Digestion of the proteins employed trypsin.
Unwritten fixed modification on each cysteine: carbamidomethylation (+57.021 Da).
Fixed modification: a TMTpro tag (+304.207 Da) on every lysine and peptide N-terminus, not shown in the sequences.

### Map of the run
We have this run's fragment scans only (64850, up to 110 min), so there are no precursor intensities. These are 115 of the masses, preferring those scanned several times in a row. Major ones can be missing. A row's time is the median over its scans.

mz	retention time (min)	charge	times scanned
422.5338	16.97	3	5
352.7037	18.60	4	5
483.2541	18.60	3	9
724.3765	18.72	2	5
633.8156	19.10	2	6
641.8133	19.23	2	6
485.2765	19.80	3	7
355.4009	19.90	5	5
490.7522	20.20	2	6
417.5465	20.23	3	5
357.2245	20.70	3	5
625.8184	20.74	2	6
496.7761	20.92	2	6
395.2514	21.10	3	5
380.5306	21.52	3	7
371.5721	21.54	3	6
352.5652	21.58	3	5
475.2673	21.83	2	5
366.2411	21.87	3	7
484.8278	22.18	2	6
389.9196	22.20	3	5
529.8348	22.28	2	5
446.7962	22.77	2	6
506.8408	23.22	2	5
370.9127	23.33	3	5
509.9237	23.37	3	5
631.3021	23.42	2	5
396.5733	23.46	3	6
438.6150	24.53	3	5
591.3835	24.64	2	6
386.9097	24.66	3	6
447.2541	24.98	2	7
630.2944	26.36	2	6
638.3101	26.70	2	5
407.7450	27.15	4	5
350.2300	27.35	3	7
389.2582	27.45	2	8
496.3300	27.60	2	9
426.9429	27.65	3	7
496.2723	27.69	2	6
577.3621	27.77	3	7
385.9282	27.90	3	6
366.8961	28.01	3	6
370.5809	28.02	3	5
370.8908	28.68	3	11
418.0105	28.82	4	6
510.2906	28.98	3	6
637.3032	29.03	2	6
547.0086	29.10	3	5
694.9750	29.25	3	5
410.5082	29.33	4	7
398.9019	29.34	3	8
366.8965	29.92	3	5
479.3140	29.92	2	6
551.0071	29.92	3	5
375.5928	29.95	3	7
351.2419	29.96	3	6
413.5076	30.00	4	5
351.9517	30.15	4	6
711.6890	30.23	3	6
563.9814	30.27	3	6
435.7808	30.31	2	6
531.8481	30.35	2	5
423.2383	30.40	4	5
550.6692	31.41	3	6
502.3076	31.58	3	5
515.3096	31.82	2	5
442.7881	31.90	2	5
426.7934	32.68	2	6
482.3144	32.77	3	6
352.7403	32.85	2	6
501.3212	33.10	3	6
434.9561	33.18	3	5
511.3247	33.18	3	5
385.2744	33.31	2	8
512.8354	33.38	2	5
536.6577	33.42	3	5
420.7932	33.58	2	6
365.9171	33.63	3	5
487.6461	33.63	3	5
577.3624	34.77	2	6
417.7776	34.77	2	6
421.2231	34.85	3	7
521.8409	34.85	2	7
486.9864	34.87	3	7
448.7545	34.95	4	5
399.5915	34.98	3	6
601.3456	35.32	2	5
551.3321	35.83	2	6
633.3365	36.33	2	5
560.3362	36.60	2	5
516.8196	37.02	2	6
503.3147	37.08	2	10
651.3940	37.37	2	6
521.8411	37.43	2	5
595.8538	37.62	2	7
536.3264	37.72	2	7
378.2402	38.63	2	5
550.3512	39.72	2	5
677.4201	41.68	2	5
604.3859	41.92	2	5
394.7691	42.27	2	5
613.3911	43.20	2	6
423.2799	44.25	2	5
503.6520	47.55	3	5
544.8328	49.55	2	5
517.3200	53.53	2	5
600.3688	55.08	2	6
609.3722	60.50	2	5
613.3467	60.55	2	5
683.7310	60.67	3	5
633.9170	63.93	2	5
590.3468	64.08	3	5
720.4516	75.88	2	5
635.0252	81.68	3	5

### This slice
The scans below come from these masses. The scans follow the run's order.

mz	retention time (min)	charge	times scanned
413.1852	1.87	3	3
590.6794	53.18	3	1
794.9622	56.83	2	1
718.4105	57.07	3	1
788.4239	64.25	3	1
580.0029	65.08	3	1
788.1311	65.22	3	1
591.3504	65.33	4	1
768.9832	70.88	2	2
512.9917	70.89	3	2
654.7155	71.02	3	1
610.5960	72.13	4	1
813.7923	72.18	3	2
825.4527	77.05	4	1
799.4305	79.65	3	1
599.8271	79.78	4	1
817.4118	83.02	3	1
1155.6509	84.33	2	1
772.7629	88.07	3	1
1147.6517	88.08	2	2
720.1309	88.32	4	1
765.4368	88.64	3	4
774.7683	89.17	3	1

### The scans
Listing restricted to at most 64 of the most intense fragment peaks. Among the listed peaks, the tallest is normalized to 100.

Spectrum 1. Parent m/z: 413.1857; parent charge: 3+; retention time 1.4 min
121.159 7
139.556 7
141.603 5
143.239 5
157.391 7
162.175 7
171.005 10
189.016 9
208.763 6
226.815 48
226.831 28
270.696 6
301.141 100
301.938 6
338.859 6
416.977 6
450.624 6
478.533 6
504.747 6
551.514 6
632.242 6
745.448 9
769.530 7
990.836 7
Annotated peaks: -
Interpretation: no reliable match

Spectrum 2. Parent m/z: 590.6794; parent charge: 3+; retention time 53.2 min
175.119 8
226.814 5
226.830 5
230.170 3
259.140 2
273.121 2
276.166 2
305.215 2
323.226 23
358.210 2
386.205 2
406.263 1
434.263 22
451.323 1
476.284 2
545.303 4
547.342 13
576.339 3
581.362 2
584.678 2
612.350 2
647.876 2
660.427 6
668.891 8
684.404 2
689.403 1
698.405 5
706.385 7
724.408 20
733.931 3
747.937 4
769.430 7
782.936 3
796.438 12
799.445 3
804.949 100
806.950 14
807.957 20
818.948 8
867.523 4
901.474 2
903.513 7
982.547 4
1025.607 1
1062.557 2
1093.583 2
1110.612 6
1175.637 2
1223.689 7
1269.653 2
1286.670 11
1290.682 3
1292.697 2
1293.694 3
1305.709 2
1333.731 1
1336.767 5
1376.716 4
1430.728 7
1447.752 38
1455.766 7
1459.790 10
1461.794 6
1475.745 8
Annotated peaks:
- y1, 175.119
- a1, 406.263
- b1, 434.263
- b2, 547.342
- precursor-H2O+++, 584.678
- y7++, 612.350
- b3, 660.427
- y8++, 668.891
- y4, 867.523
- b5, 903.513
- y5, 982.547
- y6-NH3, 1093.583
- y6, 1110.612
- y7, 1223.689
- y8, 1336.767
Interpretation: Q(deam)LLQDEMKR (0.85)

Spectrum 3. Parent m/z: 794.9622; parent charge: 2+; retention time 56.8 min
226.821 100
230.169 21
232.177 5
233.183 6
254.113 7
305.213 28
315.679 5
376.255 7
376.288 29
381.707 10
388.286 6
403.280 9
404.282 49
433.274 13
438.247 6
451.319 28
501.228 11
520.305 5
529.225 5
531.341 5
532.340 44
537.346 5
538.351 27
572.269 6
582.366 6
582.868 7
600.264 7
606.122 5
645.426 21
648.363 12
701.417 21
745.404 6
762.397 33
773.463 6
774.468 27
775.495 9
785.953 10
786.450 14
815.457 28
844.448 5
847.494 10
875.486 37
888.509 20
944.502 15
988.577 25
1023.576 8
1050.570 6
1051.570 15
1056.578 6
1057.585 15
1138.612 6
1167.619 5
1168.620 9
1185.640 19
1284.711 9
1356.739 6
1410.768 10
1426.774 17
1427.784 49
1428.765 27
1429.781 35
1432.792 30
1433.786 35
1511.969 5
Annotated peaks:
- intact tag, 305.213
- a1, 376.288
- b1, 404.282
- y1, 451.319
- b2, 532.340
- y2, 538.351
- b3, 645.426
- y3, 701.417
- b4, 774.468
- precursor-H2O++, 785.953
- precursor-NH3++, 786.450
- y4, 815.457
- b5, 888.509
- y5, 944.502
- a6, 1023.576
- b6, 1051.570
- y6, 1057.585
- b7, 1138.612
- y7-H2O, 1167.619
- y7-NH3, 1168.620
- y7, 1185.640
Interpretation: VQLENYSK (0.99)

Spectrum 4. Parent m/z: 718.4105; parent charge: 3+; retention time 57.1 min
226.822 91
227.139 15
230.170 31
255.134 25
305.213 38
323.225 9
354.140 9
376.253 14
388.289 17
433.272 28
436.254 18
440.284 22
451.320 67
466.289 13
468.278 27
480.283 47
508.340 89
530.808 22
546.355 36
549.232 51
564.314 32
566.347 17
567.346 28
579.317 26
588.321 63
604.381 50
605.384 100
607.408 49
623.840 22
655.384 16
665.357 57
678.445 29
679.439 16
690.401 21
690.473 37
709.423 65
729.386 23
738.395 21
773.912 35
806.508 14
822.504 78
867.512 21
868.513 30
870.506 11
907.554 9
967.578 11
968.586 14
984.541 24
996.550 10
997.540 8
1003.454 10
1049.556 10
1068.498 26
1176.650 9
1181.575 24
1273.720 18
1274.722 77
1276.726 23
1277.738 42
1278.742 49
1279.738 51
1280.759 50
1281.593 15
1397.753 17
Annotated peaks:
- intact tag, 305.213
- int(HTD), 354.140
- b1, 433.272
- y1, 451.320
- b5++, 480.283
- y2, 508.340
- b6++, 530.808
- b2, 546.355
- b7-H2O++, 579.317
- b7++, 588.321
- y3, 607.408
- b8++, 623.840
- b9-H2O++, 665.357
- y4, 678.445
- b3, 709.423
- b10-H2O++, 729.386
- b10++, 738.395
- b11++, 773.912
- y5, 806.508
- b4, 822.504
- y6, 907.554
- y9-H2O, 1176.650
Interpretation: QIYLHTDATQAVGK (0.99)

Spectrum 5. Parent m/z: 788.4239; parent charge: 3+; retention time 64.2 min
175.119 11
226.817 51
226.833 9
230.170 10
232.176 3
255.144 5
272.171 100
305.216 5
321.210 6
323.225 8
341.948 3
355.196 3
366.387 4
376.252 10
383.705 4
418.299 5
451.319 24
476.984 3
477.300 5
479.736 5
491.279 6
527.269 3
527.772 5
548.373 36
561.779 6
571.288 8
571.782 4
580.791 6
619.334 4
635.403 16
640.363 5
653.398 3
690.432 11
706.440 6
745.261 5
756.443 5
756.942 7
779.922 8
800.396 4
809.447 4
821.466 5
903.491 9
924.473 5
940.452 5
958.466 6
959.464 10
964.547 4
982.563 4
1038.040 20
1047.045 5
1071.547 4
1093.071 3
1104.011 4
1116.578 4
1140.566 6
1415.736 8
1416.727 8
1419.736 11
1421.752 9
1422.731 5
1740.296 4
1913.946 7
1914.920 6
Annotated peaks:
- intact tag, 305.216
- b1, 376.252
- y1, 451.319
- b2, 477.300
- y2, 548.373
- y3, 635.403
- b3, 640.363
- y4, 706.440
- b4, 800.396
- y5, 821.466
- b6-H2O, 940.452
- b6, 958.466
- b6 isotope, 959.464
- b7, 1071.547
- b8-H2O, 1140.566
Interpretation: ATYCGTLSLQAADASPK picked at isotope +1 (0.99)

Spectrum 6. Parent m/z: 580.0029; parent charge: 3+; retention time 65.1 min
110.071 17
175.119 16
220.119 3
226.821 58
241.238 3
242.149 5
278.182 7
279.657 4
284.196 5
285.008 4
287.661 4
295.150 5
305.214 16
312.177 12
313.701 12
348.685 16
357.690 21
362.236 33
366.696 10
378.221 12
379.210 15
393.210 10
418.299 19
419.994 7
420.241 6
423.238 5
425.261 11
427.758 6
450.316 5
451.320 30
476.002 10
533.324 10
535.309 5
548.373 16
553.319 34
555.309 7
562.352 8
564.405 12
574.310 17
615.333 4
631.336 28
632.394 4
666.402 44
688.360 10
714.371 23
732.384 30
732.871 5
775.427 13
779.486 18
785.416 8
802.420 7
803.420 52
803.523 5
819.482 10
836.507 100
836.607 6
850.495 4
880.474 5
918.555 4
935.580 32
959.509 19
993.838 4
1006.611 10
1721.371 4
Annotated peaks:
- Imm-H, 110.071
- y1, 175.119
- int(LQ), 242.149
- int(GLL), 284.196
- y2-NH3, 295.150
- intact tag, 305.214
- y2, 312.177
- b1, 362.236
- int(QLH), 379.210
- y3, 425.261
- y4-H2O, 535.309
- y4, 553.319
- b3, 574.310
- b4, 631.336
- y5, 666.402
- b5-H2O, 714.371
- b5, 732.384
- a6, 775.427
- y6, 779.486
- b6-H2O, 785.416
- b6, 803.420
- y7-NH3, 819.482
- y7, 836.507
- y8-NH3, 918.555
- y8, 935.580
- b8, 959.509
- y9, 1006.611
Interpretation: GPN(deam)GTAVGLLQLHR (0.50); alternatively GPN(deam)GTAVGILQLHR (0.50)
Mass alone cannot separate the I and L versions.

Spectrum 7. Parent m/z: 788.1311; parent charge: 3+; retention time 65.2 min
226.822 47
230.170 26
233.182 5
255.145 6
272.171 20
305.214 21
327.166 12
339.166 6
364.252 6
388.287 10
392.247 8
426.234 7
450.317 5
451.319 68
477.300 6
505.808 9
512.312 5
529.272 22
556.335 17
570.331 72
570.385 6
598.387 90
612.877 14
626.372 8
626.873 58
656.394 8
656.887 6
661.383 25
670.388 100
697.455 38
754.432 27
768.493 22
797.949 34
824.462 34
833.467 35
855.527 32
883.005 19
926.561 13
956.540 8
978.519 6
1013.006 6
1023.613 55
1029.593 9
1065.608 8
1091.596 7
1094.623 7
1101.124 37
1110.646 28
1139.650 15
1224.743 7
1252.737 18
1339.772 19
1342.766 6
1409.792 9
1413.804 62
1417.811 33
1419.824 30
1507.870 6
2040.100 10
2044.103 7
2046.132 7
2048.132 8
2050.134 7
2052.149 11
Annotated peaks:
- intact tag, 305.214
- int(PASA), 327.166
- a1, 364.252
- b1, 392.247
- int(PASAV), 426.234
- y1, 451.319
- b3++, 477.300
- b4++, 505.808
- y7++, 512.312
- b5++, 570.331
- y2, 598.387
- b6++, 626.873
- b7-H2O++, 661.383
- b7++, 670.388
- y3, 697.455
- b9++, 754.432
- y4, 768.493
- b10++, 797.949
- b11-H2O++, 824.462
- b11++, 833.467
- y5, 855.527
- b12++, 883.005
- y6, 926.561
- b13++, 956.540
- y7, 1023.613
- y8, 1110.646
- b5, 1139.650
- a6, 1224.743
- b6, 1252.737
- b7, 1339.772
- y11, 1409.792
- b9, 1507.870
Interpretation: SKEGEISPASAVFK (0.99)

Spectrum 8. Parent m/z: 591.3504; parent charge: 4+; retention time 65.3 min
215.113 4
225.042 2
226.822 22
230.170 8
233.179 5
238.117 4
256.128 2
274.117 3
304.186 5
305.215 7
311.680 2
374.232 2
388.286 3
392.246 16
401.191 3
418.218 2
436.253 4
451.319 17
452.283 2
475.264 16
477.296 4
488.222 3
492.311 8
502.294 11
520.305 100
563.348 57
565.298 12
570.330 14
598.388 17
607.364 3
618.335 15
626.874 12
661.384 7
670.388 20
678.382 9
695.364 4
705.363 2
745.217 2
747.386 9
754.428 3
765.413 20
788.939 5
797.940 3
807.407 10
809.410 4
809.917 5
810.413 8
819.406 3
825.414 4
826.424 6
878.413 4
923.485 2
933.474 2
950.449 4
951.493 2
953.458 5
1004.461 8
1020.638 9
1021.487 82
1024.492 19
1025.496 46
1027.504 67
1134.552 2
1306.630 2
Same neutral mass as scan 7, in a different charge state and at about the same time. Recurring here: scan 7's b1, b3++, b5++, b6++, b7++, b9++, y1 and y2.
Annotated peaks:
- intact tag, 305.215
- b1, 392.246
- y1, 451.319
- b3++, 477.296
- b5++, 570.330
- y2, 598.388
- b6++, 626.874
- b7-H2O++, 661.384
- b7++, 670.388
- b9++, 754.428
- b10-H2O++, 788.939
Interpretation: SKEGEISPASAVFK (0.99)

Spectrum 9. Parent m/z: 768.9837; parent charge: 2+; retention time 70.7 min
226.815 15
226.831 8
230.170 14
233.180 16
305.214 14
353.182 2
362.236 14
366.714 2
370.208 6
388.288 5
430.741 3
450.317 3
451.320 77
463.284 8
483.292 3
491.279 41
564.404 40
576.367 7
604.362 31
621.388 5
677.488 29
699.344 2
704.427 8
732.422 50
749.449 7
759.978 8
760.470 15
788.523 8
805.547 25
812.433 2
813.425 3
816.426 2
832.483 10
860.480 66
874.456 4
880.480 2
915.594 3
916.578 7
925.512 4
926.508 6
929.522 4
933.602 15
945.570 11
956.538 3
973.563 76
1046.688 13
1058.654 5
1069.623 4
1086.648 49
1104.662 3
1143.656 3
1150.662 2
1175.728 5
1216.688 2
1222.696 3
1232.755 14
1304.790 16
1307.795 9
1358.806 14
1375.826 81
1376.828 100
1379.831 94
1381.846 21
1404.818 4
Annotated peaks:
- intact tag, 305.214
- b1, 362.236
- int(LQQ), 370.208
- y1, 451.320
- a2, 463.284
- int(LQQL), 483.292
- b2, 491.279
- y2, 564.404
- a3, 576.367
- b3, 604.362
- y3, 677.488
- a4, 704.427
- b4, 732.422
- precursor-H2O++, 759.978
- precursor-NH3++, 760.470
- y4-NH3, 788.523
- y4, 805.547
- a5, 832.483
- b5, 860.480
- y5-NH3, 916.578
- y5, 933.602
- a6, 945.570
- b6-NH3, 956.538
- b6, 973.563
- y6, 1046.688
- a7, 1058.654
- b7-NH3, 1069.623
- b7, 1086.648
- y7, 1175.728
Interpretation: GELQQLIK (0.99)

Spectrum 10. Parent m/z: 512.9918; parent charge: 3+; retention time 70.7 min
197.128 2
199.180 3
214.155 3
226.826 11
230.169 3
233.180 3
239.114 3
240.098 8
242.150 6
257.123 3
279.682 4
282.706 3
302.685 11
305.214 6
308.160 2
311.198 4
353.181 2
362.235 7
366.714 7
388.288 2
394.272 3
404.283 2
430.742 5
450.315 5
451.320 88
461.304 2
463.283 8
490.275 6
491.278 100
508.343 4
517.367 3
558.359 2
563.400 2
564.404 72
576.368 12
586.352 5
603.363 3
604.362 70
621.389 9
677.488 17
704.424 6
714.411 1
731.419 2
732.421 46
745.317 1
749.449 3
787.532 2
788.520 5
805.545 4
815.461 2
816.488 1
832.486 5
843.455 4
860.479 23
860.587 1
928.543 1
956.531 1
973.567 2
The same neutral mass as scan 9, at another charge and at about the same time. The peaks in common include scan 9's b3, b4, b5, b6, y1, y2, y3 and y4.
Annotated peaks:
- int(LQ-CO), 214.155
- int(LQ), 242.150
- int(QQ), 257.123
- y2++, 282.706
- intact tag, 305.214
- b1, 362.235
- y1, 451.320
- a2, 463.283
- b2, 491.278
- y2, 564.404
- a3, 576.368
- b3-H2O, 586.352
- b3, 604.362
- y3, 677.488
- a4, 704.424
- b4-H2O, 714.411
- b4, 732.421
- y4-H2O, 787.532
- y4-NH3, 788.520
- y4, 805.545
- a5, 832.486
- b5-NH3, 843.455
- b5, 860.479
- b6-NH3, 956.531
- b6, 973.567
Interpretation: GELQQLIK (0.99)

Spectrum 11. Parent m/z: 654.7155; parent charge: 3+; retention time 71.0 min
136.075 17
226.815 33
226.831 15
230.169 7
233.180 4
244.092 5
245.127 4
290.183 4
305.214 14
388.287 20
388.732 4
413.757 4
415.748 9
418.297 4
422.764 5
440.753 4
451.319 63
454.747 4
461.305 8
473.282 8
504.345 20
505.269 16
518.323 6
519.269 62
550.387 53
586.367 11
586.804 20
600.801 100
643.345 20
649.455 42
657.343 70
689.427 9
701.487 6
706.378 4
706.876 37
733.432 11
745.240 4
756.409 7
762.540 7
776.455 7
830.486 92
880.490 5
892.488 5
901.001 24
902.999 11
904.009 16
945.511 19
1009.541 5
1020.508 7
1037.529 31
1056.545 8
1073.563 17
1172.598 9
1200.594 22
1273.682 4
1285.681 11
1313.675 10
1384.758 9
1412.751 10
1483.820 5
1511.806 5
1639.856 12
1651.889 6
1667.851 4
Annotated peaks:
- Imm-Y, 136.075
- intact tag, 305.214
- y1, 451.319
- b6++, 454.747
- b7++, 519.269
- y2, 550.387
- b8++, 600.801
- y3, 649.455
- b9++, 657.343
- b10++, 706.876
- b11++, 756.409
- y4, 762.540
- a7, 1009.541
- b7-NH3, 1020.508
- b7, 1037.529
- a8, 1172.598
- b8, 1200.594
- a9, 1285.681
- b9, 1313.675
- a10, 1384.758
- b10, 1412.751
- y11-H2O, 1483.820
- b11, 1511.806
Interpretation: RDGGFAEYIVVK (0.99)

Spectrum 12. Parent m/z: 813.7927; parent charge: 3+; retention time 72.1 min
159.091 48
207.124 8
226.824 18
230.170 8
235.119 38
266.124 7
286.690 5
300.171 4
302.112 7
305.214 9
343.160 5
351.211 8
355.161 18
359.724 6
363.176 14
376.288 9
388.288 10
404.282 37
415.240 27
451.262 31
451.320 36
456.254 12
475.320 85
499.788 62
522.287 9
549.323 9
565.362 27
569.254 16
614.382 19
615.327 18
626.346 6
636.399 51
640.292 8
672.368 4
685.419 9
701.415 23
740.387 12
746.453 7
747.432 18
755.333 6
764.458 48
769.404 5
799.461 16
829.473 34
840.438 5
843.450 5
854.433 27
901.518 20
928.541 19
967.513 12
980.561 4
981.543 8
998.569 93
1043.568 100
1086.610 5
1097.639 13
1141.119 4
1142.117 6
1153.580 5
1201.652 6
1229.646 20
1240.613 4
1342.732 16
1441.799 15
Annotated peaks:
- Imm-W, 159.091
- int(PH-CO), 207.124
- int(PH), 235.119
- int(HQ), 266.124
- int(WI), 300.171
- int(DW), 302.112
- intact tag, 305.214
- int(QVD), 343.160
- int(PEQ), 355.161
- int(PHQ), 363.176
- a1, 376.288
- b1, 404.282
- y5++, 451.262
- y1, 451.320
- b2, 475.320
- y6++, 499.788
- y7++, 549.323
- y2, 565.362
- int(PEQVD), 569.254
- y3, 636.399
- b4, 701.415
- y4-H2O, 746.453
- y4-NH3, 747.432
- int(PEQVDW), 755.333
- y4, 764.458
- b5, 829.473
- y5, 901.518
- b6, 928.541
- y6-NH3, 981.543
- y6, 998.569
- b7, 1043.568
- y7, 1097.639
- a8, 1201.652
- b8, 1229.646
- b9, 1342.732
- b10, 1441.799
Interpretation: VAPEQVDWIVPHQANK (0.99)

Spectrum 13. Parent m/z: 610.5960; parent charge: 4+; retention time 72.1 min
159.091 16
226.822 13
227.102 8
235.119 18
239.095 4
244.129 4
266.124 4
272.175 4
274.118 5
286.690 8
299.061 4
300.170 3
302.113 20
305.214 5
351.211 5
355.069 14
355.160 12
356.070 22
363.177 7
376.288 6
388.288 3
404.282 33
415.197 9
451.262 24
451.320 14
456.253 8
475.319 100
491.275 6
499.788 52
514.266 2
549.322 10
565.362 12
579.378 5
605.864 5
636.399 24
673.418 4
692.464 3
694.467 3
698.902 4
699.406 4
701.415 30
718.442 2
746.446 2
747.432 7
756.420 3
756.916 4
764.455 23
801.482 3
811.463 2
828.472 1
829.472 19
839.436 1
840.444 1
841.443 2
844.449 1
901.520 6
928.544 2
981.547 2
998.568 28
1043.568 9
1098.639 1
Same neutral mass as scan 12, at another charge and at about the same time. The peaks in common include that scan's y2, y3, y4, y5, y5++, y6, y6++ and y7++.
Annotated peaks:
- Imm-W, 159.091
- int(PE), 227.102
- int(PH), 235.119
- int(HQ), 266.124
- int(WI-CO), 272.175
- int(DW-CO), 274.118
- int(WI), 300.170
- int(DW), 302.113
- intact tag, 305.214
- int(PEQ), 355.160
- int(PHQ), 363.177
- a1, 376.288
- b1, 404.282
- int(DWI), 415.197
- y5++, 451.262
- y1, 451.320
- b2, 475.319
- y6-NH3++, 491.275
- y6++, 499.788
- int(VDWI), 514.266
- y7++, 549.322
- y2, 565.362
- y8++, 605.864
- y3, 636.399
- a4, 673.418
- y9++, 698.902
- y9++ isotope, 699.406
- b4, 701.415
- y4-H2O, 746.446
- y4-NH3, 747.432
- y10++, 756.420
- y10++ isotope, 756.916
- y4, 764.455
- a5, 801.482
- b5-H2O, 811.463
- b5, 829.472
- y5, 901.520
- b6, 928.544
- y6-NH3, 981.547
- y6, 998.568
- b7, 1043.568
Interpretation: VAPEQVDWIVPHQANK (0.99)

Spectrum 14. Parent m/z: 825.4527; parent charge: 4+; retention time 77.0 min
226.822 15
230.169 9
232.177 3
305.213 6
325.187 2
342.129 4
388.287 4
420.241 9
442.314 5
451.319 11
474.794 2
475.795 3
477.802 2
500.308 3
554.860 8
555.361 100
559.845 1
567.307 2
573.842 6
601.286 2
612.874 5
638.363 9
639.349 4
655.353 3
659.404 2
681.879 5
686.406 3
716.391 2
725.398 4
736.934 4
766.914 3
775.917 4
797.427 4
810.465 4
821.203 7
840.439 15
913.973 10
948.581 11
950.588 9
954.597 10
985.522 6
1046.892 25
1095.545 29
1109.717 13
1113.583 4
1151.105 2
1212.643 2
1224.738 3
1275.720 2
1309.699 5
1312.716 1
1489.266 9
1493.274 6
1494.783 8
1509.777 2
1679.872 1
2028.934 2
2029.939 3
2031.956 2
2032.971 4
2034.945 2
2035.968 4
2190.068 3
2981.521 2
Annotated peaks:
- intact tag, 305.213
- int(DPE), 342.129
- b1, 420.241
- y2++, 442.314
- y1, 451.319
- b3++, 500.308
- y4++, 555.361
- b2, 567.307
- b4++, 573.842
- y5++, 612.874
- b5++, 638.363
- int(PEK), 659.404
- b6++, 681.879
- y6++, 686.406
- b7-H2O++, 716.391
- b7++, 725.398
- y7++, 736.934
- b8-H2O++, 766.914
- b8++, 775.917
- y8++, 810.465
- precursor-NH3++++, 821.203
- b9++, 840.439
- b10++, 913.973
- b13++, 1095.545
- y4, 1109.717
- y5, 1224.738
- b5, 1275.720
- b9, 1679.872
- b13, 2190.068
Interpretation: DFKFESSTEFTFDPEKK (0.99)

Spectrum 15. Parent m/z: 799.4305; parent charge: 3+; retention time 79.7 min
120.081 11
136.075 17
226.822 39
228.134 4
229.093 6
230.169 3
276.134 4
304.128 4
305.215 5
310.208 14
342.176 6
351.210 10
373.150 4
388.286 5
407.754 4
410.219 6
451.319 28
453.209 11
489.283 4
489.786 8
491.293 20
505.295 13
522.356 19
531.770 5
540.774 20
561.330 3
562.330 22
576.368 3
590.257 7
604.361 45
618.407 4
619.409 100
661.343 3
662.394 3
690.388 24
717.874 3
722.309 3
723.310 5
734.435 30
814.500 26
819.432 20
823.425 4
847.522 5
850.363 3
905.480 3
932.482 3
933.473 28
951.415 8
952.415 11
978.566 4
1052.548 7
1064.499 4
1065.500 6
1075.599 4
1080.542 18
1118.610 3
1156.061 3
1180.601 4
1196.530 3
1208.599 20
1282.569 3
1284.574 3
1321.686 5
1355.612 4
Annotated peaks:
- Imm-F, 120.081
- int(LN), 228.134
- int(NN), 229.093
- int(FQ), 276.134
- intact tag, 305.215
- y3++, 310.208
- int(LNN), 342.176
- y1, 451.319
- b1, 491.293
- y2, 522.356
- b2, 562.330
- y3, 619.409
- a3, 662.394
- b3, 690.388
- y4, 734.435
- b4, 819.432
- y5, 847.522
- a5, 905.480
- b5, 933.473
- a6, 1052.548
- y7, 1075.599
- b6, 1080.542
- a7, 1180.601
- b7, 1208.599
- b8, 1321.686
Interpretation: WAQENFQLNNLDPAK (0.99)

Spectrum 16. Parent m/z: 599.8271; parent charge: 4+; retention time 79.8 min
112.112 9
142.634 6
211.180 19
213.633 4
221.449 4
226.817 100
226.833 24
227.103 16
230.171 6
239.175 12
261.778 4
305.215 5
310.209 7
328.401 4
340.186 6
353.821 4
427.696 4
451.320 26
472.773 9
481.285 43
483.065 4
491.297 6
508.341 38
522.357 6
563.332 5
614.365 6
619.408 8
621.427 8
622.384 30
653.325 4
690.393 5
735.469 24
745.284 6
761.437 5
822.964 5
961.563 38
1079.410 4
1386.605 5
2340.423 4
Same neutral mass as scan 15, at another charge and at about the same time. The peaks in common include scan 15's b1, b3, y1, y2, y3 and y3++.
Annotated peaks:
- intact tag, 305.215
- y3++, 310.209
- y1, 451.320
- y6-NH3++, 472.773
- y6++, 481.285
- b1, 491.297
- y2, 522.357
- y3, 619.408
- b3, 690.393
- y6, 961.563
Interpretation: WAQENFQLNNLDPAK (0.90)

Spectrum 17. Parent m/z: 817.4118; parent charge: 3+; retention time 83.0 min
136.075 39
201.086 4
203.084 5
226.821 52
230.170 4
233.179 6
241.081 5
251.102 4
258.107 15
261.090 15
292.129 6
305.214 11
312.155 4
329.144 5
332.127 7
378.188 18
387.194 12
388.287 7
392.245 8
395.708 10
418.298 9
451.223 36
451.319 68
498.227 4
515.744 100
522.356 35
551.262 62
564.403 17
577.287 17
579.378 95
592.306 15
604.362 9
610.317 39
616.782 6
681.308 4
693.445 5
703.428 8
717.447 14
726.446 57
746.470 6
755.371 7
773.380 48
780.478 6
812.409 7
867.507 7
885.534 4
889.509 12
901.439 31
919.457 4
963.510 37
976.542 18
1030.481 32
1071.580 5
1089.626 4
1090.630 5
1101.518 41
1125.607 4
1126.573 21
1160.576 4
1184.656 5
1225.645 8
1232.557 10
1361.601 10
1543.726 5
Annotated peaks:
- Imm-Y, 136.075
- int(EA), 201.086
- int(AM), 203.084
- int(SY), 251.102
- int(QE), 258.107
- int(ME), 261.090
- int(YQ), 292.129
- intact tag, 305.214
- int(QEA), 329.144
- int(EAM), 332.127
- b1, 392.245
- y1, 451.319
- y2, 522.356
- y3, 579.378
- b3-H2O, 592.306
- b3, 610.317
- y4, 726.446
- b4-H2O, 755.371
- b4, 773.380
- y5, 889.509
- b5, 901.439
- y6, 976.542
- b6, 1030.481
- y7, 1089.626
- y7 isotope, 1090.630
- b7, 1101.518
- b8, 1232.557
- b9, 1361.601
Interpretation: SMSYQEAMELSYFGAK (0.99)
Apparently also in the isolation window: LLGEMDYVTGNSSSELK (3+), giving y2 564.403, y3 693.445, b4 717.447, y4 780.478, y5 867.507, b6 963.510, y8 1125.607, b7 1126.573, b8 1225.645

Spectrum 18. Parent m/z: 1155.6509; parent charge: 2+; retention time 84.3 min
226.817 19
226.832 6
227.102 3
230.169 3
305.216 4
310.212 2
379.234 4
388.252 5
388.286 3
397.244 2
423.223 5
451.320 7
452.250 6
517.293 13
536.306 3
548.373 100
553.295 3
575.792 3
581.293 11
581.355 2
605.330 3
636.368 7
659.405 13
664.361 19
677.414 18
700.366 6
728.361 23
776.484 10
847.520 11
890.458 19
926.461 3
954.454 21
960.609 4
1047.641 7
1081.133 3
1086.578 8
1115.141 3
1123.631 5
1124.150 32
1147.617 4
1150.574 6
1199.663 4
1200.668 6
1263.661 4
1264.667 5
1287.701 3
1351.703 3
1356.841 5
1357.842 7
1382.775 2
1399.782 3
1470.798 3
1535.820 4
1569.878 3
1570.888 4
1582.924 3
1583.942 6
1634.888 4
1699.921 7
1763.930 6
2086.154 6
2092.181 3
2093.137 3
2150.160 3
Annotated peaks:
- int(PE), 227.102
- intact tag, 305.216
- int(PVI), 310.212
- int(PVIS), 397.244
- int(PEPV), 423.223
- y1, 451.320
- b1, 452.250
- b2-CH4SO, 517.293
- int(PEPVI), 536.306
- y2, 548.373
- a2, 553.295
- b2, 581.293
- y3-H2O, 659.405
- b3-CH4SO, 664.361
- y3, 677.414
- a3, 700.366
- b3, 728.361
- y4, 776.484
- y5, 847.520
- b5-CH4SO, 890.458
- a5, 926.461
- b5, 954.454
- y6, 960.609
- y7, 1047.641
- b7-CH4SO, 1086.578
- b7, 1150.574
- b8-CH4SO, 1199.663
- b8-CH4SO isotope, 1200.668
- b8, 1263.661
- b8 isotope, 1264.667
- y10, 1356.841
- y10 isotope, 1357.842
- b10-CH4SO, 1399.782
- b12-CH4SO, 1569.878
- b12-CH4SO isotope, 1570.888
- y12, 1582.924
Interpretation: M(ox)EFPEPVISIAVEPK (0.99)

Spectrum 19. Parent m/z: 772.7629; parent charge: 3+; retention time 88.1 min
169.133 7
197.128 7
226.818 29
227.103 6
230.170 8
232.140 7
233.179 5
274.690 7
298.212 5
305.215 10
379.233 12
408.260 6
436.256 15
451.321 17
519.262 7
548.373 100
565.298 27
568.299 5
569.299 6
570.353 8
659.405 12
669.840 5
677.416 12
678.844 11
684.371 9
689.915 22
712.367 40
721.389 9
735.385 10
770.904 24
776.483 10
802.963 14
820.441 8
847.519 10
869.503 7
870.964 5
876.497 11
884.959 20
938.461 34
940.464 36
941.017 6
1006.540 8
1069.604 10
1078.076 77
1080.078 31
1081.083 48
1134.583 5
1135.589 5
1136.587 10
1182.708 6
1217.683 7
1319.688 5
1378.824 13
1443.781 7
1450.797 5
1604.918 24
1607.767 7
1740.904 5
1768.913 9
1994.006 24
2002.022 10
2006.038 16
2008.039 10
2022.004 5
Annotated peaks: -
Interpretation: not identified

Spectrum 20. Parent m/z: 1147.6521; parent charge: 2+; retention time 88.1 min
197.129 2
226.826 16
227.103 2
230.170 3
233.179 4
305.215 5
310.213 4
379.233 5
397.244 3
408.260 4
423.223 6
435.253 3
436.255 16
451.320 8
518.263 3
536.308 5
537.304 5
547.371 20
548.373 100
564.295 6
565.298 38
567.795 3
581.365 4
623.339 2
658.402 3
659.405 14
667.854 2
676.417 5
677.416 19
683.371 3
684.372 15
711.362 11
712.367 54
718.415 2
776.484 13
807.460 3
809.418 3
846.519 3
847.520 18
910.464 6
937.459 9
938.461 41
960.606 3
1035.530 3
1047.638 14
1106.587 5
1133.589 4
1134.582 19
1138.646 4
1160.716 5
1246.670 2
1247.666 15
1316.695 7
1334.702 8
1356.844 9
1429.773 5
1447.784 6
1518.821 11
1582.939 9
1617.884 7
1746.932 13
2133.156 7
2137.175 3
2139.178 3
Compared with scan 18, this peptide measures about 16.00 Da lighter. The peaks in common include that scan's y2, y3, y4, y5, y6, y7, y10 and y12. Shifted by that mass: that scan's b1 to 436.255, b2 to 565.298, b3 to 712.367, b5 to 938.461, b7 to 1134.582.
Annotated peaks:
- int(PV), 197.129
- int(PE), 227.103
- intact tag, 305.215
- int(PVI), 310.213
- int(PVIS), 397.244
- a1, 408.260
- int(PEPV), 423.223
- b1, 436.255
- y1, 451.320
- int(PEPVI), 536.308
- a2, 537.304
- y2, 548.373
- b2, 565.298
- int(PVISIA), 581.365
- int(PEPVIS), 623.339
- y3-H2O, 659.405
- y3, 677.416
- a3, 684.372
- b3, 712.367
- y4, 776.484
- b4, 809.418
- y5, 847.520
- a5, 910.464
- b5, 938.461
- y6, 960.606
- y7, 1047.638
- a7, 1106.587
- b7, 1134.582
- precursor-H2O++, 1138.646
- y8, 1160.716
- b8, 1247.666
- b9-H2O, 1316.695
- b9, 1334.702
- y10, 1356.844
- b10-H2O, 1429.773
- b10, 1447.784
- b11, 1518.821
- y12, 1582.939
- b12, 1617.884
- b13, 1746.932
Interpretation: MEFPEPVISIAVEPK (0.99)

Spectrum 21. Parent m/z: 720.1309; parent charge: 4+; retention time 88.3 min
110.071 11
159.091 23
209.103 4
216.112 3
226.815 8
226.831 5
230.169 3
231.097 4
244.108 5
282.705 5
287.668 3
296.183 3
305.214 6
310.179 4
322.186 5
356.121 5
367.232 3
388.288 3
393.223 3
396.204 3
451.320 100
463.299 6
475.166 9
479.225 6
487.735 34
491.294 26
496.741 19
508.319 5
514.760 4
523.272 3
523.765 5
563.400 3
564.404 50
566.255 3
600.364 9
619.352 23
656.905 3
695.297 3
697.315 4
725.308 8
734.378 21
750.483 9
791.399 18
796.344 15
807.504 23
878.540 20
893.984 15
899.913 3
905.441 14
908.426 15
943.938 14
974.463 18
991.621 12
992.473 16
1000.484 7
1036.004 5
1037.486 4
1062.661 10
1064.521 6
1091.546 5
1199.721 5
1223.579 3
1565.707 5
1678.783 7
Annotated peaks:
- Imm-H, 110.071
- Imm-W, 159.091
- int(HA), 209.103
- int(GW-CO), 216.112
- int(TE), 231.097
- int(GW), 244.108
- y2++, 282.705
- intact tag, 305.214
- int(IHA), 322.186
- y3-NH3++, 367.232
- int(HALA), 393.223
- y1, 451.320
- a1, 463.299
- int(TEED), 475.166
- b1, 491.294
- y2, 564.404
- y8++, 600.364
- b2, 619.352
- y9++, 656.905
- b3, 734.378
- y3, 750.483
- b4, 791.399
- y4, 807.504
- y5, 878.540
- y13++, 893.984
- b13-NH3++, 899.913
- b5, 905.441
- b13++, 908.426
- b14++, 943.938
- b6-H2O, 974.463
- y6, 991.621
- b6, 992.473
- b15++, 1000.484
- b16++, 1036.004
- y7, 1062.661
- b17++, 1064.521
- b7, 1091.546
- y8, 1199.721
- b11, 1565.707
- b12, 1678.783
Interpretation: WQDGNSVTEEDIHALAGWLK (0.99)

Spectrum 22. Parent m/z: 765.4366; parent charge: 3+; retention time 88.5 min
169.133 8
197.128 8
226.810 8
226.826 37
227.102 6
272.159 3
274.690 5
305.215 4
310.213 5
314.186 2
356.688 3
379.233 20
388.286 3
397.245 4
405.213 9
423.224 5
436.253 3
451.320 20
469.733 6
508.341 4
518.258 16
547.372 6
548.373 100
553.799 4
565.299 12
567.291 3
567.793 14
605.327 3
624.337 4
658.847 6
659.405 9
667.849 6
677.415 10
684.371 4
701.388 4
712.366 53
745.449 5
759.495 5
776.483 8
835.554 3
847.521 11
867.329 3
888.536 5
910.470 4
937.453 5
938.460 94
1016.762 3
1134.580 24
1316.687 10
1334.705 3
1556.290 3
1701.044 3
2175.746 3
The same neutral mass as scan 20, in a different charge state and at about the same time. Shared peaks include that scan's b5, b7, b9, y1, y2, y3, y4 and y5.
Annotated peaks:
- int(PV-CO), 169.133
- int(PV), 197.128
- int(PE), 227.102
- int(SIA), 272.159
- y2++, 274.690
- intact tag, 305.215
- int(PVI), 310.213
- int(PVIS), 397.245
- int(PEPV), 423.224
- b1, 436.253
- y1, 451.320
- y2, 548.373
- b2, 565.299
- y3-H2O, 659.405
- y3, 677.415
- a3, 684.371
- b3, 712.366
- y4, 776.483
- y5, 847.521
- a5, 910.470
- b5, 938.460
- b7, 1134.580
- b9-H2O, 1316.687
- b9, 1334.705
Interpretation: MEFPEPVISIAVEPK (0.99)

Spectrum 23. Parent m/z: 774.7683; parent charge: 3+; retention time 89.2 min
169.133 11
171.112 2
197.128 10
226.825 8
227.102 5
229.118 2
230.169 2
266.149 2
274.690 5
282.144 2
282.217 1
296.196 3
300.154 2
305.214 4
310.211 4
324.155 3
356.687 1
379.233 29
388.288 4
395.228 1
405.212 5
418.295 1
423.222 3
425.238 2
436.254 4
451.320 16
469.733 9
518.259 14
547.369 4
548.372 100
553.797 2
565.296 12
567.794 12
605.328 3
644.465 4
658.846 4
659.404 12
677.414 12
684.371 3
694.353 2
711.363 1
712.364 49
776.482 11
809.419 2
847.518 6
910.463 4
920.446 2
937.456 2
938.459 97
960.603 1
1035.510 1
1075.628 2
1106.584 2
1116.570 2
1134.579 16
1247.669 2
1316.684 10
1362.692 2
Relative to scan 20, this peptide measures about 27.99 Da heavier. Shared peaks include that scan's b7, b8, y1, y2, y3, y4, y5 and y6. Moved by the same mass: that scan's b9 to 1362.692, y7 to 1075.628.
Annotated peaks:
- int(PV-CO), 169.133
- int(AV), 171.112
- int(PV), 197.128
- int(PE), 227.102
- int(IS(fo)), 229.118
- y2++, 274.690
- int(S(fo)IA-H2O), 282.144
- int(S(fo)IA), 300.154
- intact tag, 305.214
- int(PVI), 310.211
- int(PEP), 324.155
- int(PEPV), 423.222
- int(PVIS(fo)), 425.238
- b1, 436.254
- y1, 451.320
- y2, 548.372
- b2, 565.296
- y3-H2O, 659.404
- y3, 677.414
- a3, 684.371
- b3-H2O, 694.353
- b3, 712.364
- y4, 776.482
- b4, 809.419
- y5, 847.518
- a5, 910.463
- b5-H2O, 920.446
- b5, 938.459
- y6, 960.603
- b6, 1035.510
- y7, 1075.628
- a7, 1106.584
- b7-H2O, 1116.570
- b7, 1134.579
- b8, 1247.669
- b9, 1362.692
Interpretation: MEFPEPVIS(fo)IAVEPK (0.90)

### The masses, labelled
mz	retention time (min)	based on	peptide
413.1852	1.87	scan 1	not assigned
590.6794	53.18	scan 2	Q(deam)LLQDEMKR
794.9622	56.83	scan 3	VQLENYSK
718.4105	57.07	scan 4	QIYLHTDATQAVGK
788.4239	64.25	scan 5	ATYCGTLSLQAADASPK picked at isotope +1
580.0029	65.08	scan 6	GPN(deam)GTAVGLLQLHR (I or L uncertain)
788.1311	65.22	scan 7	SKEGEISPASAVFK
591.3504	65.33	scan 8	SKEGEISPASAVFK
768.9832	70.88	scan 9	GELQQLIK
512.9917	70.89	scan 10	GELQQLIK
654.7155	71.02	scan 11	RDGGFAEYIVVK
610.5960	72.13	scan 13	VAPEQVDWIVPHQANK
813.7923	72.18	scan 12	VAPEQVDWIVPHQANK
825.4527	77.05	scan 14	DFKFESSTEFTFDPEKK
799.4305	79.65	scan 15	WAQENFQLNNLDPAK
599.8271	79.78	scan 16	WAQENFQLNNLDPAK
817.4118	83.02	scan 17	SMSYQEAMELSYFGAK
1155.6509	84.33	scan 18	M(ox)EFPEPVISIAVEPK
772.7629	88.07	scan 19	not assigned
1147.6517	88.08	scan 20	MEFPEPVISIAVEPK
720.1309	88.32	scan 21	WQDGNSVTEEDIHALAGWLK
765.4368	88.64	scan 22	MEFPEPVISIAVEPK
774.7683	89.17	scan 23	MEFPEPVIS(fo)IAVEPK